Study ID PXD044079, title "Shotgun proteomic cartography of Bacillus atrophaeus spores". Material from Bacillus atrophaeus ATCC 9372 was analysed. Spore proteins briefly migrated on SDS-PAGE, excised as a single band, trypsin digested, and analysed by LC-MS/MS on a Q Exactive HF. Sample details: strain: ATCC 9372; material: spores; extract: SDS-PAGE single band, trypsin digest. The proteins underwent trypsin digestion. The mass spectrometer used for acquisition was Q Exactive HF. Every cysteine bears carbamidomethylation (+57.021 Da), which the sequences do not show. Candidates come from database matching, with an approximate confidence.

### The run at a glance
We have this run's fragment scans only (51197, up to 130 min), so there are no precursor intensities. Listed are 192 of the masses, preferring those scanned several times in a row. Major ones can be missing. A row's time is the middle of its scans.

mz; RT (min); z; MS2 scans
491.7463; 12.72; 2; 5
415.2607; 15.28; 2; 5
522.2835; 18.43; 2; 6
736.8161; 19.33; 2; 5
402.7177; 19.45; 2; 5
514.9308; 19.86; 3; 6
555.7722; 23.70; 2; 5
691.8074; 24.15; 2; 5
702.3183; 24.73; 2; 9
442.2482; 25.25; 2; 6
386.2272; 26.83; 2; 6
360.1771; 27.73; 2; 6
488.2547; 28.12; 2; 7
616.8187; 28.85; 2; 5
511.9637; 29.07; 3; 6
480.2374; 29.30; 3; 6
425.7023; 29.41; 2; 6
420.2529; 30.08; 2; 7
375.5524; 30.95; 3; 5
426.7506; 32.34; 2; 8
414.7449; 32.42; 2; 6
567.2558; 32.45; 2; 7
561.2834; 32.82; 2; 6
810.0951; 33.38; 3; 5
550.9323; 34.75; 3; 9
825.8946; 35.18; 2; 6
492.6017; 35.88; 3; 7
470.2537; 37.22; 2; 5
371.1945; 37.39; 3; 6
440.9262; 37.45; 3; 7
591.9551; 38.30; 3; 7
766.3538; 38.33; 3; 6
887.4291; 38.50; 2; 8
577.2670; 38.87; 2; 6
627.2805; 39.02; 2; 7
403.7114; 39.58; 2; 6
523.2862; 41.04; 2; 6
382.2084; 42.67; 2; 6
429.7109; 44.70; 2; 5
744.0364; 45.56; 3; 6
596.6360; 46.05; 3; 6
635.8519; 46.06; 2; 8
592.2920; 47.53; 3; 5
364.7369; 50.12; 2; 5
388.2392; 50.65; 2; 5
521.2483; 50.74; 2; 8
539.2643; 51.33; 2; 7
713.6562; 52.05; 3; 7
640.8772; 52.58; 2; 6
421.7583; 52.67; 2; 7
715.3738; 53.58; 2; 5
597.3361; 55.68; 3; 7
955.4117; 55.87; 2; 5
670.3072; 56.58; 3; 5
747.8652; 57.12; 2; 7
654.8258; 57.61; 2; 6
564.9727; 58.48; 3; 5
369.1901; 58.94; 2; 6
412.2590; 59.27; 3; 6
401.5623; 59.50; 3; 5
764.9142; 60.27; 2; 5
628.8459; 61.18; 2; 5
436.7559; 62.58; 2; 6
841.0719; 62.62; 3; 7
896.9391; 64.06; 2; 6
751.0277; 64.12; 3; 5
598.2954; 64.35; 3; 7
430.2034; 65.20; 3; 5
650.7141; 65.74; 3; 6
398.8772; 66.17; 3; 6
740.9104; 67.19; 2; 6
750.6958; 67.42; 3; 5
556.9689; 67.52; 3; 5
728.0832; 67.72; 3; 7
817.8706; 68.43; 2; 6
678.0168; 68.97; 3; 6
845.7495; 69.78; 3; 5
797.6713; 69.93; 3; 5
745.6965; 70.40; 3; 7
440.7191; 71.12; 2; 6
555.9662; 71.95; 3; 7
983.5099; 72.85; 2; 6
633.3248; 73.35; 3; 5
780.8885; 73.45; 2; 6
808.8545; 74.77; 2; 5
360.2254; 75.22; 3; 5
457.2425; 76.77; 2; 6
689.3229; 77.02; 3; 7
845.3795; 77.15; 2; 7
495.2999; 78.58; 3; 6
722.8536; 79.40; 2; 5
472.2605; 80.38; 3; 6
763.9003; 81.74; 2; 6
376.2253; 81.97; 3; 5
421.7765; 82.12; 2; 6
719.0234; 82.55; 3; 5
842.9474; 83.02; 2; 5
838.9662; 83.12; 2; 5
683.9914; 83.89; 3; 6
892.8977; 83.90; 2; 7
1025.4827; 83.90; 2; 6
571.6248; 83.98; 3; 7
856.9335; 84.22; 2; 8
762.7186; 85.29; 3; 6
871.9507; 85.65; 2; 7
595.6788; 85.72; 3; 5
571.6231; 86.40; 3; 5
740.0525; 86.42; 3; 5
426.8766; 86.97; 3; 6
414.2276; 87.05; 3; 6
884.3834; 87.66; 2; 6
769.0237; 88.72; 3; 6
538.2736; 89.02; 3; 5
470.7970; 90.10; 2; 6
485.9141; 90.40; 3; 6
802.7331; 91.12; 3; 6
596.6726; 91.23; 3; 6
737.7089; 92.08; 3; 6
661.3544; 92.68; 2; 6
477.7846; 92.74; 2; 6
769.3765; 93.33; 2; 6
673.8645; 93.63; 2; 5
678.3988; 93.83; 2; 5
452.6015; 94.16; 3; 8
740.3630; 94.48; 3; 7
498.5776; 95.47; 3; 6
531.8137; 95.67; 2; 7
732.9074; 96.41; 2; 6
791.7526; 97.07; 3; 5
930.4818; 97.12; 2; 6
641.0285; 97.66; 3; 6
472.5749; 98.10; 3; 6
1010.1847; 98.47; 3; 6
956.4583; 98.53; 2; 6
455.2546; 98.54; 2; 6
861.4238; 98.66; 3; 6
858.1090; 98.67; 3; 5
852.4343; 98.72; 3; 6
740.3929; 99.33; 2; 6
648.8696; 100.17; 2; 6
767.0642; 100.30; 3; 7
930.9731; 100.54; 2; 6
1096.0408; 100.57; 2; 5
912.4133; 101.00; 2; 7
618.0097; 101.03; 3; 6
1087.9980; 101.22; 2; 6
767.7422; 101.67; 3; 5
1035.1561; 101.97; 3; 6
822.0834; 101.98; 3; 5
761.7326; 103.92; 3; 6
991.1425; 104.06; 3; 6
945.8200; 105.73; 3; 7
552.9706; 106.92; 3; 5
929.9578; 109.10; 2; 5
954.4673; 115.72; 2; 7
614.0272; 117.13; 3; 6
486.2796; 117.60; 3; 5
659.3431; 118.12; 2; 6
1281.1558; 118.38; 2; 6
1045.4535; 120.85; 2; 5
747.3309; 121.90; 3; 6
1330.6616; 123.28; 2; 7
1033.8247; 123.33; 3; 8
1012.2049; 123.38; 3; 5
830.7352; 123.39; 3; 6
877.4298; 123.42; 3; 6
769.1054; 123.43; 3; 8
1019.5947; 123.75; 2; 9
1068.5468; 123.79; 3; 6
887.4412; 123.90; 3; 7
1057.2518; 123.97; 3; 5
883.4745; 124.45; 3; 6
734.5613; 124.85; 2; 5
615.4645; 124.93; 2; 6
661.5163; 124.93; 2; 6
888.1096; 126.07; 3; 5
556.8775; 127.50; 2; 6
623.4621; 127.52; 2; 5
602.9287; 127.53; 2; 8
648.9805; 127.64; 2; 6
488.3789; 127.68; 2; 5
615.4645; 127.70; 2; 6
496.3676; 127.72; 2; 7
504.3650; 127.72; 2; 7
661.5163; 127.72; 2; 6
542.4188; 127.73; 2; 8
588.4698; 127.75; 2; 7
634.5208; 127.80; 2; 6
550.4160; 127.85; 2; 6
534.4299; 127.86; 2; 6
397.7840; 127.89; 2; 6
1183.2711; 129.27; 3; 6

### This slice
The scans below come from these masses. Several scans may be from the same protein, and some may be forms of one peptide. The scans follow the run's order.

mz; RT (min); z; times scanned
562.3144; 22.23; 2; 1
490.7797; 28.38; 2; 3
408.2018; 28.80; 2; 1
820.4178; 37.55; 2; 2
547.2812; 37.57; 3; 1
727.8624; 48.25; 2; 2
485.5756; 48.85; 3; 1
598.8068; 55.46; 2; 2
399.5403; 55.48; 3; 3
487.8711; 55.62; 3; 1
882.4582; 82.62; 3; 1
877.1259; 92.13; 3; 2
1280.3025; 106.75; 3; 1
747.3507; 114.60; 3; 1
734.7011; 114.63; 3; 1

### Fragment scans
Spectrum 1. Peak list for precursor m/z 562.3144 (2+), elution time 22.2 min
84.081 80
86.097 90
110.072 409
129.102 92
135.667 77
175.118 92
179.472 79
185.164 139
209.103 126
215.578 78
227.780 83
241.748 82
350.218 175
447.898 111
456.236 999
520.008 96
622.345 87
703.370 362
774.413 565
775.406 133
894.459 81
Suggested sequence: VLHAVQTAER
P(correct): 0.90
Competing matches: none
Source protein: Recombination factor protein RarA (BATR1942_11490, A0ABM5LZA5)
What each peak is: {"86.097": "immonium L/I", "110.072": "immonium H", "175.118": "y1", "185.164": "a2", "209.103": "int. HA", "350.218": "b3", "456.236": "y8++", "703.370": "y6", "774.413": "y7"}

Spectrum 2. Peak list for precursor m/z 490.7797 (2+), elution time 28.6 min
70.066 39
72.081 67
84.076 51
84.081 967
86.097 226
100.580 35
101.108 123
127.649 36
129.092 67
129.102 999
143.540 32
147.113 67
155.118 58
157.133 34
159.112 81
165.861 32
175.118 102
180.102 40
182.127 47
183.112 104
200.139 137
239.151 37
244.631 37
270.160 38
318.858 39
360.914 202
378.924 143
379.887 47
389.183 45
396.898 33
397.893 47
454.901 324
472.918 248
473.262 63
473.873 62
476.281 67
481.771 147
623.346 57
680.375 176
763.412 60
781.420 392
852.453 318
Suggested sequence: KATGFTSIR
P(correct): 0.99
Competing matches: none
Source protein: YfkM (BATR1942_01500, A0ABM5LTU7)
What each peak is: {"84.081": "immonium K-NH3", "86.097": "immonium L/I", "101.108": "a1", "175.118": "y1", "182.127": "b2-H2O", "183.112": "b2-NH3", "200.139": "b2", "244.631": "b5-NH3++", "476.281": "y4", "481.771": "precursor-H2O++", "623.346": "y5", "680.375": "y6", "763.412": "y7-H2O", "781.420": "y7", "852.453": "y8"}

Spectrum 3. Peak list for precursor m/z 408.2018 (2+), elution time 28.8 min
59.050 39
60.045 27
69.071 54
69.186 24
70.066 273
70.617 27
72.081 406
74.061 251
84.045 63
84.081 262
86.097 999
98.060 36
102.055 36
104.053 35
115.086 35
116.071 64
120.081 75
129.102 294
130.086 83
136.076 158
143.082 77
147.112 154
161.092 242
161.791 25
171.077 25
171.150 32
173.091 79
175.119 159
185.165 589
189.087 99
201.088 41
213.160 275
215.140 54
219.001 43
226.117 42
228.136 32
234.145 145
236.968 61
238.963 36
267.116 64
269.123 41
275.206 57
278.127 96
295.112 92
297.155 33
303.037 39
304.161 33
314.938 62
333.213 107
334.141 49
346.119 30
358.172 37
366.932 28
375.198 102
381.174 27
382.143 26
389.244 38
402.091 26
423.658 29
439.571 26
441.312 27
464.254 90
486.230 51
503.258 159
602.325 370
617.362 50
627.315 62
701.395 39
Suggested sequence: TSYMVSK
P(correct): 0.99
Competing matches: none
Source protein: CoA-binding protein (BATR1942_07075, A0ABM5LWR8)
What each peak is: {"60.045": "immonium S", "72.081": "immonium V", "74.061": "a1", "84.081": "immonium K-NH3", "104.053": "immonium M", "129.102": "y1-H2O", "130.086": "y1-NH3", "136.076": "immonium Y", "147.112": "y1", "161.092": "a2", "171.077": "b2-H2O", "189.087": "b2", "234.145": "y2", "333.213": "y3", "334.141": "b3-H2O", "382.143": "int. SYM", "464.254": "y4", "627.315": "y5"}
Probably mixed in: IVVQAER, 2+, precursor 407.74. Ions: y1 175.119, b2 213.160, y2 304.161, y3 375.198, y4 503.258, y5 602.325, y6 701.395

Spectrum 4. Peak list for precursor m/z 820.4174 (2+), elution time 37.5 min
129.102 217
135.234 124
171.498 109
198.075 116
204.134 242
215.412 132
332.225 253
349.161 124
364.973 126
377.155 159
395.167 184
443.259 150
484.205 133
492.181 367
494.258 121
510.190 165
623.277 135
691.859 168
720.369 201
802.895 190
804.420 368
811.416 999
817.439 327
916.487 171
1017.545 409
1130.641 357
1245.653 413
Suggested sequence: EAGHDLTVIENEKGK
P(correct): 0.99
Competing matches: none
Source protein: YfkM (BATR1942_01500, A0ABM5LTU7)
What each peak is: {"129.102": "y1-H2O", "204.134": "y2", "332.225": "y3", "377.155": "b4-H2O", "395.167": "b4", "443.259": "y4-H2O", "492.181": "b5-H2O", "510.190": "b5", "623.277": "b6", "691.859": "y12++", "720.369": "y13++", "811.416": "precursor-H2O++", "817.439": "y7", "916.487": "y8", "1017.545": "y9", "1130.641": "y10", "1245.653": "y11"}

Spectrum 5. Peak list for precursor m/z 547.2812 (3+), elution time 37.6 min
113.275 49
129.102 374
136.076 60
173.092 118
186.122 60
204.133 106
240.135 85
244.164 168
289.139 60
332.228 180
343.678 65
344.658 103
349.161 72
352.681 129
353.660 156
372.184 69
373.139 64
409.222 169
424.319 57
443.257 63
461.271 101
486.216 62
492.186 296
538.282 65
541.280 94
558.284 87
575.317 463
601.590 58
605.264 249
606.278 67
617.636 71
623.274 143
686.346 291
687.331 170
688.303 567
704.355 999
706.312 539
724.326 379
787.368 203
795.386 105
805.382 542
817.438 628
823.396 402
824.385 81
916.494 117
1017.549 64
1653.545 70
The same neutral mass as scan 4, in a different charge state and at about the same time. Recurring here: scan 4's b6, y2, y3, y7, y8 and y9.
Suggested sequence: EAGHDLTVIENEKGK
P(correct): 0.99
Competing matches: none
Source protein: YfkM (BATR1942_01500, A0ABM5LTU7)
What each peak is: {"129.102": "y1-H2O", "173.092": "a2", "186.122": "y2-H2O", "204.133": "y2", "332.228": "y3", "343.678": "y6-H2O++", "352.681": "y6++", "353.660": "b7-H2O++", "372.184": "int. NEK", "409.222": "y7++", "443.257": "y4-H2O", "461.271": "y4", "486.216": "int. IENE", "492.186": "b5-H2O", "541.280": "precursor-H2O+++", "558.284": "y5-NH3", "575.317": "y5", "605.264": "b6-H2O", "623.274": "b6", "686.346": "y6-H2O", "687.331": "y6-NH3", "704.355": "y6", "706.312": "b7-H2O", "724.326": "b7", "805.382": "b8-H2O", "817.438": "y7", "823.396": "b8", "916.494": "y8", "1017.549": "y9"}

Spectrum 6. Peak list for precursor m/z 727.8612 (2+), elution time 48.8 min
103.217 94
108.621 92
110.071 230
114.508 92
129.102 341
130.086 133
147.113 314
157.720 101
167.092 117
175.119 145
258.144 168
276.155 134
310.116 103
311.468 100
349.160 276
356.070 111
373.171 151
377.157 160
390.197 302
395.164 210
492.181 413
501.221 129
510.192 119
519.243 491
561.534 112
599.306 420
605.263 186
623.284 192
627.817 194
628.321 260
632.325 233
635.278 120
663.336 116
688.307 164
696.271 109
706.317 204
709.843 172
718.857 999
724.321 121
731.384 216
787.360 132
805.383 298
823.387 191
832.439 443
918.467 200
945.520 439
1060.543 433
Compared with scan 4, this peptide measures about 185.11 Da lighter. Shared peaks include that scan's b4, b5 and b6. Shifted by that mass: that scan's y3 to 147.113 (y1 here), y7 to 632.325 (y5 here), y8 to 731.384 (y6 here), y9 to 832.439 (y7 here), y10 to 945.520 (y8 here).
Suggested sequence: EAGHDLTVIENEK
P(correct): 0.99
Competing matches: none
Source protein: YfkM (BATR1942_01500, A0ABM5LTU7)
What each peak is: {"110.071": "immonium H", "129.102": "y1-H2O", "130.086": "y1-NH3", "147.113": "y1", "258.144": "y2-H2O", "276.155": "y2", "373.171": "y3-NH3", "377.157": "b4-H2O", "390.197": "y3", "395.164": "b4", "492.181": "b5-H2O", "501.221": "y4-H2O", "510.192": "b5", "519.243": "y4", "599.306": "y10++", "605.263": "b6-H2O", "623.284": "b6", "627.817": "y11++", "628.321": "y11++ 13C", "632.325": "y5", "663.336": "y12++", "706.317": "b7-H2O", "718.857": "precursor-H2O++", "724.321": "b7", "731.384": "y6", "805.383": "b8-H2O", "823.387": "b8", "832.439": "y7", "918.467": "b9-H2O", "945.520": "y8", "1060.543": "y9"}

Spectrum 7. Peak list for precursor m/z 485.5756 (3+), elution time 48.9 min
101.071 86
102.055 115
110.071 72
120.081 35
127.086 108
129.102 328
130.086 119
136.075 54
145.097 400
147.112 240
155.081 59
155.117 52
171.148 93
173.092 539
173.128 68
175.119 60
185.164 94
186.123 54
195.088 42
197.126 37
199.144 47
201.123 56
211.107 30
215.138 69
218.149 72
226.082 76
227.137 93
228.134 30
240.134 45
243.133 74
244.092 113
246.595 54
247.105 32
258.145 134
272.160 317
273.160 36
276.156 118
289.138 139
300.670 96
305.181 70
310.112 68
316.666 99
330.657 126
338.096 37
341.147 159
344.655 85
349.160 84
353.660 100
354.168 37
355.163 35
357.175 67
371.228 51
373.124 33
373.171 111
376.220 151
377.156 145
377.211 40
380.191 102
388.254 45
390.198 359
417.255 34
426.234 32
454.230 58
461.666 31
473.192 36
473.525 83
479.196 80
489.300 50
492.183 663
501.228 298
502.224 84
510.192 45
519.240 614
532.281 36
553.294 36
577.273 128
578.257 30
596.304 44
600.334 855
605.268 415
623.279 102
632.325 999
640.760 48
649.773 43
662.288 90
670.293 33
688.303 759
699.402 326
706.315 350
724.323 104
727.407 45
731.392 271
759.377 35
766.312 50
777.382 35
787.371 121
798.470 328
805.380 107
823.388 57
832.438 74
The same neutral mass as scan 6, at another charge and at about the same time. The peaks in common include that scan's b8, y1, y2, y3, y4, y5, y6 and y7.
Suggested sequence: EAGHDLTVIENEK
P(correct): 0.99
Competing matches: none
Source protein: YfkM (BATR1942_01500, A0ABM5LTU7)
What each peak is: {"102.055": "a1", "110.071": "immonium H", "129.102": "y1-H2O", "130.086": "y1-NH3", "147.112": "y1", "173.092": "a2", "173.128": "int. TV-CO", "195.088": "int. GH", "201.123": "int. TV", "215.138": "int. LT", "226.082": "int. EN-H2O", "243.133": "int. IE", "244.092": "int. EN", "246.595": "b5-H2O++", "258.145": "y2-H2O", "276.156": "y2", "310.112": "int. GHD", "316.666": "y5++", "353.660": "b7-H2O++", "357.175": "int. IEN", "373.171": "y3-NH3", "377.156": "b4-H2O", "390.198": "y3", "492.183": "b5-H2O", "501.228": "y4-H2O", "510.192": "b5", "519.240": "y4", "605.268": "b6-H2O", "623.279": "b6", "632.325": "y5", "706.315": "b7-H2O", "724.323": "b7", "731.392": "y6", "805.380": "b8-H2O", "823.388": "b8", "832.438": "y7"}
Probably mixed in: TAVVPDQIK, 2+, precursor 485.78. Ions: b3 272.160, b4 371.228, y3 388.254, y5 600.334, y6 699.402, y7 798.470

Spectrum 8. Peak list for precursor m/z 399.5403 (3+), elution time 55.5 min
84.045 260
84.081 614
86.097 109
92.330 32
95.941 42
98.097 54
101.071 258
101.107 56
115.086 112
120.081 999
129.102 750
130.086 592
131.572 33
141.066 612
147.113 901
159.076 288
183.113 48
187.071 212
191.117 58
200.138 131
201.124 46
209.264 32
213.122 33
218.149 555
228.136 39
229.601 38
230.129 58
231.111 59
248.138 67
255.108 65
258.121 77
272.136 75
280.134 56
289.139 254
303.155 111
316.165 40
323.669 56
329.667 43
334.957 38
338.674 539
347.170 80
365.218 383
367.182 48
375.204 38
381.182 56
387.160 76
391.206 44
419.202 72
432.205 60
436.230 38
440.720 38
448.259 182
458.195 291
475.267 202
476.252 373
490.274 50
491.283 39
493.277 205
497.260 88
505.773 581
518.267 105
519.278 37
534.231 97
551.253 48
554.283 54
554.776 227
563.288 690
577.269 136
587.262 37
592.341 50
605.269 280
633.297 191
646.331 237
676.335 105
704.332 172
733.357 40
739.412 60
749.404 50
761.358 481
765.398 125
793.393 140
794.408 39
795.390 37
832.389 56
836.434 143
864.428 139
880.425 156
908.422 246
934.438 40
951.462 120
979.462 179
Suggested sequence: ADDRFVQFAK
P(correct): 0.99
Competing matches: none
Source protein: YfkM (BATR1942_01500, A0ABM5LTU7)
What each peak is: {"84.045": "immonium Q-NH3", "84.081": "immonium K-NH3", "101.071": "immonium Q", "101.107": "immonium K", "120.081": "immonium F", "129.102": "y1-H2O", "130.086": "y1-NH3", "147.113": "y1", "159.076": "a2", "183.113": "y3++", "187.071": "b2", "200.138": "y2-H2O", "201.124": "y2-NH3", "218.149": "y2", "228.136": "int. VQ", "229.601": "b4++", "272.136": "int. DR", "347.170": "int. QFA", "365.218": "y3", "375.204": "int. FVQ", "387.160": "int. DDR", "419.202": "int. DRF", "448.259": "y7++", "458.195": "b4", "475.267": "y4-H2O", "476.252": "y4-NH3", "493.277": "y4", "497.260": "y8-NH3++", "505.773": "y8++", "534.231": "int. DDRF", "554.283": "y9-H2O++", "554.776": "y9-NH3++", "563.288": "y9++", "577.269": "a5", "587.262": "b5-H2O", "592.341": "y5", "605.269": "b5", "704.332": "b6", "739.412": "y6", "832.389": "b7", "951.462": "a8", "979.462": "b8"}

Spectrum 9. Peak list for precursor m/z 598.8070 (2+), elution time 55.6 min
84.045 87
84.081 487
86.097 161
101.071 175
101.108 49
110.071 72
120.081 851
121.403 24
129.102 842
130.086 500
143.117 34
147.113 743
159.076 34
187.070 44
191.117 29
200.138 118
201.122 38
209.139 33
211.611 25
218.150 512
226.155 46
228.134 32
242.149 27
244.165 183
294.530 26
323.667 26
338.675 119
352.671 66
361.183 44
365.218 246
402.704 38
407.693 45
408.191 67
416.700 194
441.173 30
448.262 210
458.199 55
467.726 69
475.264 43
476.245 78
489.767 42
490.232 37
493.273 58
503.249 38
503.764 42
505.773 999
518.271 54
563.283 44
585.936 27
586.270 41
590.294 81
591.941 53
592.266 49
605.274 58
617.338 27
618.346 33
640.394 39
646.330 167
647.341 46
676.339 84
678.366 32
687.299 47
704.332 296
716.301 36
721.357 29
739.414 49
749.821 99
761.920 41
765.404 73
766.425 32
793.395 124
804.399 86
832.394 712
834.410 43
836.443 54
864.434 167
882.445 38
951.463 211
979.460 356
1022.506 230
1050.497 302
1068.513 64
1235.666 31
Same neutral mass as scan 8, at another charge and at about the same time. Shared peaks include that scan's y1, y2, y3, y4, y6, y7++, y8++ and y9++.
Suggested sequence: ADDRFVQFAK
P(correct): 0.99
Competing matches: none
Source protein: YfkM (BATR1942_01500, A0ABM5LTU7)
What each peak is: {"84.045": "immonium Q-NH3", "84.081": "immonium K-NH3", "101.071": "immonium Q", "101.108": "immonium K", "120.081": "immonium F", "129.102": "y1-H2O", "130.086": "y1-NH3", "147.113": "y1", "159.076": "a2", "187.070": "b2", "200.138": "y2-H2O", "201.122": "y2-NH3", "218.150": "y2", "228.134": "int. VQ", "352.671": "b6++", "365.218": "y3", "407.693": "b7-H2O++", "408.191": "b7-NH3++", "416.700": "b7++", "441.173": "b4-NH3", "448.262": "y7++", "458.199": "b4", "475.264": "y4-H2O", "476.245": "y4-NH3", "490.232": "b8++", "493.273": "y4", "505.773": "y8++", "518.271": "int. DRFV", "563.283": "y9++", "590.294": "precursor-NH3++", "676.339": "a6", "704.332": "b6", "739.414": "y6", "804.399": "a7", "832.394": "b7", "951.463": "a8", "979.460": "b8", "1022.506": "a9", "1050.497": "b9"}

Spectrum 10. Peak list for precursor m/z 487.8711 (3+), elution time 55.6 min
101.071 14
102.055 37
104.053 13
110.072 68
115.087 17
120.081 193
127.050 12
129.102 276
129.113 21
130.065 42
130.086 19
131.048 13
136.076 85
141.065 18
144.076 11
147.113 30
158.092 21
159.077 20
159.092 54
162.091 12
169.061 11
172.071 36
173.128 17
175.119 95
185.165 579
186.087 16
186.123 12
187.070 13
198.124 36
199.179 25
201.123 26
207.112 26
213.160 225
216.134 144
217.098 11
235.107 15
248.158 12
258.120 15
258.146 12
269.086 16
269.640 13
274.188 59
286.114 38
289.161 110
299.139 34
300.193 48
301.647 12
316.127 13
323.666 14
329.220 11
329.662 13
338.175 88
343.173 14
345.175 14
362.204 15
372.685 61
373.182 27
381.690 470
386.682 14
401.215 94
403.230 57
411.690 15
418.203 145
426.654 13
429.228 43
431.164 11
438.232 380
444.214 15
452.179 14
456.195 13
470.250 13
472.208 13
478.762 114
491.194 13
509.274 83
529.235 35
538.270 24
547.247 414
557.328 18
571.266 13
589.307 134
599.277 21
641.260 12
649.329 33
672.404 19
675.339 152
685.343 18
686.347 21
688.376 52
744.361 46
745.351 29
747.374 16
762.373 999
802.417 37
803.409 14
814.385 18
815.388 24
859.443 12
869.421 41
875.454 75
Suggested sequence: none found

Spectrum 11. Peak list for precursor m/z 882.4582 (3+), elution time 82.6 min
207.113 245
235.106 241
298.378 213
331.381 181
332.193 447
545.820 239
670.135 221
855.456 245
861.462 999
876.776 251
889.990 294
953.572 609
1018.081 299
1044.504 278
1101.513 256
Suggested sequence: SFM(+15.99)DDKKPVFAICHGPQLLINAK
P(correct): 0.60
Competing matches: none
Source protein: YfkM (BATR1942_01500, A0ABM5LTU7), if the peptide is right
What each peak is: {"207.113": "a2", "235.106": "b2", "332.193": "y3", "545.820": "y10++", "876.776": "precursor-NH3+++", "953.572": "y9", "1044.504": "b18++"}

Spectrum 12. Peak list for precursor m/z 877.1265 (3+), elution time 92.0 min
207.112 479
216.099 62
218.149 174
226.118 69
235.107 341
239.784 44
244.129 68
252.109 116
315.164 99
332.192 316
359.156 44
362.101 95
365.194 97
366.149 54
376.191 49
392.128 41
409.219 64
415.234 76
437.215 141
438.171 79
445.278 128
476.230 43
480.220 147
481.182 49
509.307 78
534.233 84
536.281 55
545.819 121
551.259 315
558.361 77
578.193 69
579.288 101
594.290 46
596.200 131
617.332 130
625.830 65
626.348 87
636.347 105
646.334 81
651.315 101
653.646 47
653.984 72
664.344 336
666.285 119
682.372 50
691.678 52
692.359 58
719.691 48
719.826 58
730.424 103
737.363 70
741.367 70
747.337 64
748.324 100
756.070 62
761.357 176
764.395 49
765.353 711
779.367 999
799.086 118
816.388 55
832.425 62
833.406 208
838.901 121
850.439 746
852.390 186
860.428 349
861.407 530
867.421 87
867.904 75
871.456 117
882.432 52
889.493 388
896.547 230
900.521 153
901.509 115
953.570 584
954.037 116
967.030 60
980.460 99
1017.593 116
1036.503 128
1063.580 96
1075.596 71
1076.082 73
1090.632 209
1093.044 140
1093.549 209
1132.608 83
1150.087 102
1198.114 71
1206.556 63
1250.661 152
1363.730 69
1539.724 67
Suggested sequence: SFMDDKKPVFAICHGPQLLINAK
P(correct): 0.99
Competing matches: none
Source protein: YfkM (BATR1942_01500, A0ABM5LTU7)
What each peak is: {"207.112": "a2", "218.149": "y2", "235.107": "b2", "315.164": "y3-NH3", "332.192": "y3", "359.156": "int. DDK", "362.101": "int. MDD", "366.149": "b3", "415.234": "int. PVFA", "445.278": "y4", "481.182": "b4", "545.819": "y10++", "558.361": "y5", "578.193": "b5-H2O", "596.200": "b5", "617.332": "y11-NH3++", "625.830": "y11++", "682.372": "y12++", "761.357": "b13-H2O++", "799.086": "y21+++", "838.901": "b14++", "852.390": "b7", "867.421": "b15++", "871.456": "precursor-NH3+++", "889.493": "y16++", "896.547": "y8", "953.570": "y9", "1017.593": "y18++", "1036.503": "b18++", "1090.632": "y10", "1093.044": "b19++", "1093.549": "b19++ 13C", "1132.608": "y20++", "1198.114": "y21++", "1250.661": "y11", "1363.730": "y12", "1539.724": "b13"}

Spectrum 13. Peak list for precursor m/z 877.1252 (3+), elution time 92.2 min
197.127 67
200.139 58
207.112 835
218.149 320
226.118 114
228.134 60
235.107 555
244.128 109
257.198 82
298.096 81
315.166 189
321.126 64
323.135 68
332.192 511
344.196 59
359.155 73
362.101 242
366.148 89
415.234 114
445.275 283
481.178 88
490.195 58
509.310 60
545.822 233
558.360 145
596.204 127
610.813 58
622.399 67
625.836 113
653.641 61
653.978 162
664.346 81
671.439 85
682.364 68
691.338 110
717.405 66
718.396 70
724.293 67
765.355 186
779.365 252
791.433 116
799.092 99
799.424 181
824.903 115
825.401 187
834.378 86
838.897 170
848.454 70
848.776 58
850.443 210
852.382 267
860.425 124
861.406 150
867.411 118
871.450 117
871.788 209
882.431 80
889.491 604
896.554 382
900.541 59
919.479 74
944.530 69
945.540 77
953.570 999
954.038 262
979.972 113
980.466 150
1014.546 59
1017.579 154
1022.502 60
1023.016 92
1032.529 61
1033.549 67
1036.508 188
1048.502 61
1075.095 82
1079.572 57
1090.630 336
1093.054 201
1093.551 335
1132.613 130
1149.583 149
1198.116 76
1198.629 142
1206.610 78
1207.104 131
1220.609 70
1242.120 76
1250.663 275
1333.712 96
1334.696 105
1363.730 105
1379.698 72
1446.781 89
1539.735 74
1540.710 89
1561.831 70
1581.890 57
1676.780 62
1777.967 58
The same precursor as scan 12 and at about the same time. Shared peaks include scan 12's y11, y11++, y12, y16++, y18++, y20++, y21++ and y21+++.
Suggested sequence: SFMDDKKPVFAICHGPQLLINAK
P(correct): 0.99
Competing matches: none
Source protein: YfkM (BATR1942_01500, A0ABM5LTU7)
What each peak is: {"197.127": "int. PV", "200.139": "y2-H2O", "207.112": "a2", "218.149": "y2", "226.118": "int. PQ", "228.134": "int. IN", "235.107": "b2", "244.128": "int. DK", "257.198": "int. KK", "298.096": "int. CH", "315.166": "y3-NH3", "332.192": "y3", "344.196": "int. PVF", "359.155": "int. DDK", "362.101": "int. MDD", "366.148": "b3", "415.234": "int. PVFA", "445.275": "y4", "481.178": "b4", "490.195": "int. MDDK", "545.822": "y10++", "558.360": "y5", "596.204": "b5", "625.836": "y11++", "671.439": "y6", "724.293": "b6", "791.433": "y14++", "799.092": "y21+++", "799.424": "y21+++ 13C", "834.378": "b7-H2O", "838.897": "b14++", "852.382": "b7", "867.411": "b15++", "871.450": "precursor-NH3+++", "871.788": "precursor-NH3+++ 13C", "889.491": "y16++", "896.554": "y8", "953.570": "y9", "979.972": "b17++", "980.466": "b17++ 13C", "1017.579": "y18++", "1036.508": "b18++", "1048.502": "b9", "1075.095": "y19++", "1090.630": "y10", "1093.054": "b19++", "1093.551": "b19++ 13C", "1132.613": "y20++", "1149.583": "b20++", "1198.116": "y21++", "1206.610": "b21++", "1207.104": "b21++ 13C", "1242.120": "b22++", "1250.663": "y11", "1363.730": "y12", "1379.698": "b12", "1539.735": "b13", "1676.780": "b14", "1777.967": "y16"}

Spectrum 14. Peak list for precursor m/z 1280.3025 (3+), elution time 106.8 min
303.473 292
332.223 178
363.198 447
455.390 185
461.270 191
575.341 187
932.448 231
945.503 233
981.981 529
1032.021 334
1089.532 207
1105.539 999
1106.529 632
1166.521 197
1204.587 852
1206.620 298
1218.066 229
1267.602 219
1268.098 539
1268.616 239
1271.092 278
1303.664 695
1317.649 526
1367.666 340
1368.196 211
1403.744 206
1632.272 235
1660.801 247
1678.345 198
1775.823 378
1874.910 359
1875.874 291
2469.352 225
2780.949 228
Suggested sequence: KATGFTSIRVDMENAGANVVDEEVVVCQNQLVTSR at M+2
P(correct): 0.90
Competing matches: none
Source protein: YfkM (BATR1942_01500, A0ABM5LTU7)
What each peak is: {"363.198": "y3", "575.341": "y5", "932.448": "b18++", "945.503": "y8", "981.981": "b19++", "1105.539": "y9", "1204.587": "y10", "1218.066": "b23++", "1267.602": "b24++", "1268.098": "b24++ 13C", "1303.664": "y11", "1660.801": "y14", "1775.823": "y15", "1874.910": "y16"}

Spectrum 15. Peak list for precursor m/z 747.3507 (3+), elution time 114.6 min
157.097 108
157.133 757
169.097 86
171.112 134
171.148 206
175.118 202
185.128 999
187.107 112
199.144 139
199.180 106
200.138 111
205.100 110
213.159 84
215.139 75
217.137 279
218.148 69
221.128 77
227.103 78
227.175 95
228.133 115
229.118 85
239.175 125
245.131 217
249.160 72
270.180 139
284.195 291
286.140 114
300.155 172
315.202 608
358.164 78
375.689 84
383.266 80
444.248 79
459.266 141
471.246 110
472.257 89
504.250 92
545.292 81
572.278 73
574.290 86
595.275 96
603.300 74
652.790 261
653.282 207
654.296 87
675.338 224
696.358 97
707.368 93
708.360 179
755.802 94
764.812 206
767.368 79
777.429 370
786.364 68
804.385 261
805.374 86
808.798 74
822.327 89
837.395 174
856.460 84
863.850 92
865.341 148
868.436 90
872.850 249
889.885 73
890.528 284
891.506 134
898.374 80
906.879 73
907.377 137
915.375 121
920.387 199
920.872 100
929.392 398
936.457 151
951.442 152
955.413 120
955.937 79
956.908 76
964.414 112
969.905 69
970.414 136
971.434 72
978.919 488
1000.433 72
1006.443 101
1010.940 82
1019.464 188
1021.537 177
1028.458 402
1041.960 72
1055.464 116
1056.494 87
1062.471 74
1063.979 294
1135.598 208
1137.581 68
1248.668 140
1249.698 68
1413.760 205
Suggested sequence: IAVVLTDYFEDVEYTEPAK plus a calcium ion in place of two protons (+37.947 Da), site not determined
P(correct): 0.90
Competing matches: none
Source protein: YfkM (BATR1942_01500, A0ABM5LTU7)
What each peak is: {"157.133": "a2", "169.097": "int. PA", "171.112": "int. AV", "171.148": "int. VV-CO", "185.128": "b2", "199.144": "int. VV", "200.138": "y2-H2O", "213.159": "int. VL", "215.139": "int. LT", "218.148": "y2", "227.103": "int. EP", "229.118": "int. VE", "270.180": "int. AVV", "284.195": "b3", "315.202": "y3", "383.266": "b4", "444.248": "y4", "545.292": "y5", "708.360": "y6", "755.802": "y12-H2O++", "764.812": "y12++", "822.327": "y13++", "837.395": "y7", "863.850": "y14-H2O++", "872.850": "y14++", "920.387": "y15-H2O++", "920.872": "y15-NH3++", "929.392": "y15++", "936.457": "y8", "969.905": "y16-H2O++", "970.414": "y16-NH3++", "978.919": "y16++", "1019.464": "y17-H2O++", "1028.458": "y17++", "1055.464": "y18-NH3++", "1063.979": "y18++"}

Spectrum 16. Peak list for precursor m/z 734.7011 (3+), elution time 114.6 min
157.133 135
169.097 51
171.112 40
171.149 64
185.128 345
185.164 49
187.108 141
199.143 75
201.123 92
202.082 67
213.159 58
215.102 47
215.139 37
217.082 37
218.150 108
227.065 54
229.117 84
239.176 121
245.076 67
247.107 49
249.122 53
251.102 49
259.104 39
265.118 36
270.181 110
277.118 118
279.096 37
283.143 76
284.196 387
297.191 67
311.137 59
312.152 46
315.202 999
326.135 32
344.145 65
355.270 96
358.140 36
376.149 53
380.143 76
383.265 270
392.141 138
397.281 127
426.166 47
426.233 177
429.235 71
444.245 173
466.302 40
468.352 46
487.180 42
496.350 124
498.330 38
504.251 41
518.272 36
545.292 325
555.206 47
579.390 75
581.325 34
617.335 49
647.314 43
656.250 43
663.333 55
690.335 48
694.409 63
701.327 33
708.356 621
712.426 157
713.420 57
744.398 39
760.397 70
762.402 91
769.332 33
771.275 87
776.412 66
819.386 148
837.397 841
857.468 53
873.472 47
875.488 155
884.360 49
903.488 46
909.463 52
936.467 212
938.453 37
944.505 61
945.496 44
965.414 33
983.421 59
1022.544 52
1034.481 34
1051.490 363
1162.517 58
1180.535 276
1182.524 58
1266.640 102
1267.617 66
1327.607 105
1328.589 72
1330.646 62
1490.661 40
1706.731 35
Compared with scan 15, this peptide measures about 37.95 Da lighter. Shared peaks include scan 15's b4, y2, y3, y4, y5, y6, y7 and y8.
Suggested sequence: IAVVLTDYFEDVEYTEPAK
P(correct): 0.99
Competing matches: none
Source protein: YfkM (BATR1942_01500, A0ABM5LTU7)
What each peak is: {"157.133": "a2", "169.097": "int. PA", "171.112": "int. AV", "171.149": "int. VV-CO", "185.128": "b2", "185.164": "int. VL-CO", "187.108": "int. DV-CO", "199.143": "int. VV", "201.123": "y2-NH3", "213.159": "int. VL", "215.102": "int. DV", "215.139": "int. LT", "217.082": "int. TD", "218.150": "y2", "227.065": "int. ED-H2O", "229.117": "int. VE", "245.076": "int. ED", "247.107": "int. YT-H2O", "249.122": "int. FE-CO", "251.102": "int. DY-CO", "265.118": "int. YT", "270.181": "int. AVV", "277.118": "int. FE", "279.096": "int. DY", "283.143": "int. YF-CO", "284.196": "b3", "297.191": "y3-H2O", "311.137": "int. YF", "315.202": "y3", "326.135": "int. EDV-H2O", "344.145": "int. EDV", "355.270": "a4", "380.143": "int. TDY", "383.265": "b4", "426.166": "int. DYF", "426.233": "y4-H2O", "429.235": "int. VLTD", "444.245": "y4", "468.352": "a5", "496.350": "b5", "545.292": "y5", "555.206": "int. DYFE", "579.390": "b6-H2O", "694.409": "b7-H2O", "708.356": "y6", "712.426": "b7", "819.386": "y7-H2O", "837.397": "y7", "857.468": "b8-H2O", "875.488": "b8", "936.467": "y8", "1051.490": "y9", "1162.517": "y10-H2O", "1180.535": "y10", "1327.607": "y11", "1490.661": "y12", "1706.731": "y14"}
Probably mixed in: NSGASLIDIGDDVALLEFHSK, 3+, precursor 734.38. Ions: b2 202.082, b3 259.104, y4 518.272, y5 647.314, y6 760.397

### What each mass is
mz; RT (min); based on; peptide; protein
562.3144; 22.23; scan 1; VLHAVQTAER; Recombination factor protein RarA (A0ABM5LZA5)
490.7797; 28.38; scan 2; KATGFTSIR; YfkM (A0ABM5LTU7)
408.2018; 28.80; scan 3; TSYMVSK; CoA-binding protein (A0ABM5LWR8)
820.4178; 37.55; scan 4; EAGHDLTVIENEKGK; YfkM (A0ABM5LTU7)
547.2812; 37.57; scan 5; EAGHDLTVIENEKGK; YfkM (A0ABM5LTU7)
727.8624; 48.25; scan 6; EAGHDLTVIENEK; YfkM (A0ABM5LTU7)
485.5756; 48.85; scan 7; EAGHDLTVIENEK; YfkM (A0ABM5LTU7)
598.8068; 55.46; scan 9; ADDRFVQFAK; YfkM (A0ABM5LTU7)
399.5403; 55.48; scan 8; ADDRFVQFAK; YfkM (A0ABM5LTU7)
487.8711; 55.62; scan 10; no label; -
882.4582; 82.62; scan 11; SFM(+15.99)DDKKPVFAICHGPQLLINAK (uncertain); YfkM (A0ABM5LTU7), if the peptide is right
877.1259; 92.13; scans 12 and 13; SFMDDKKPVFAICHGPQLLINAK; YfkM (A0ABM5LTU7)
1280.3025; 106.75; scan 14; KATGFTSIRVDMENAGANVVDEEVVVCQNQLVTSR at M+2; YfkM (A0ABM5LTU7)
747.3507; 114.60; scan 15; IAVVLTDYFEDVEYTEPAK with a calcium ion in place of two protons (+37.947 Da); the site is not settled; YfkM (A0ABM5LTU7)
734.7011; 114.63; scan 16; IAVVLTDYFEDVEYTEPAK; YfkM (A0ABM5LTU7)

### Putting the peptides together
- Scans 2, 4, 5, 6, 7, 8, 9, 12, 13, 14, 15 and 16: 7 peptides of YfkM (BATR1942_01500, A0ABM5LTU7). These scans cover residues 5-23, 27-41, 82-114 and 120-154 of its 171 residues. Scan 11 may belong here too.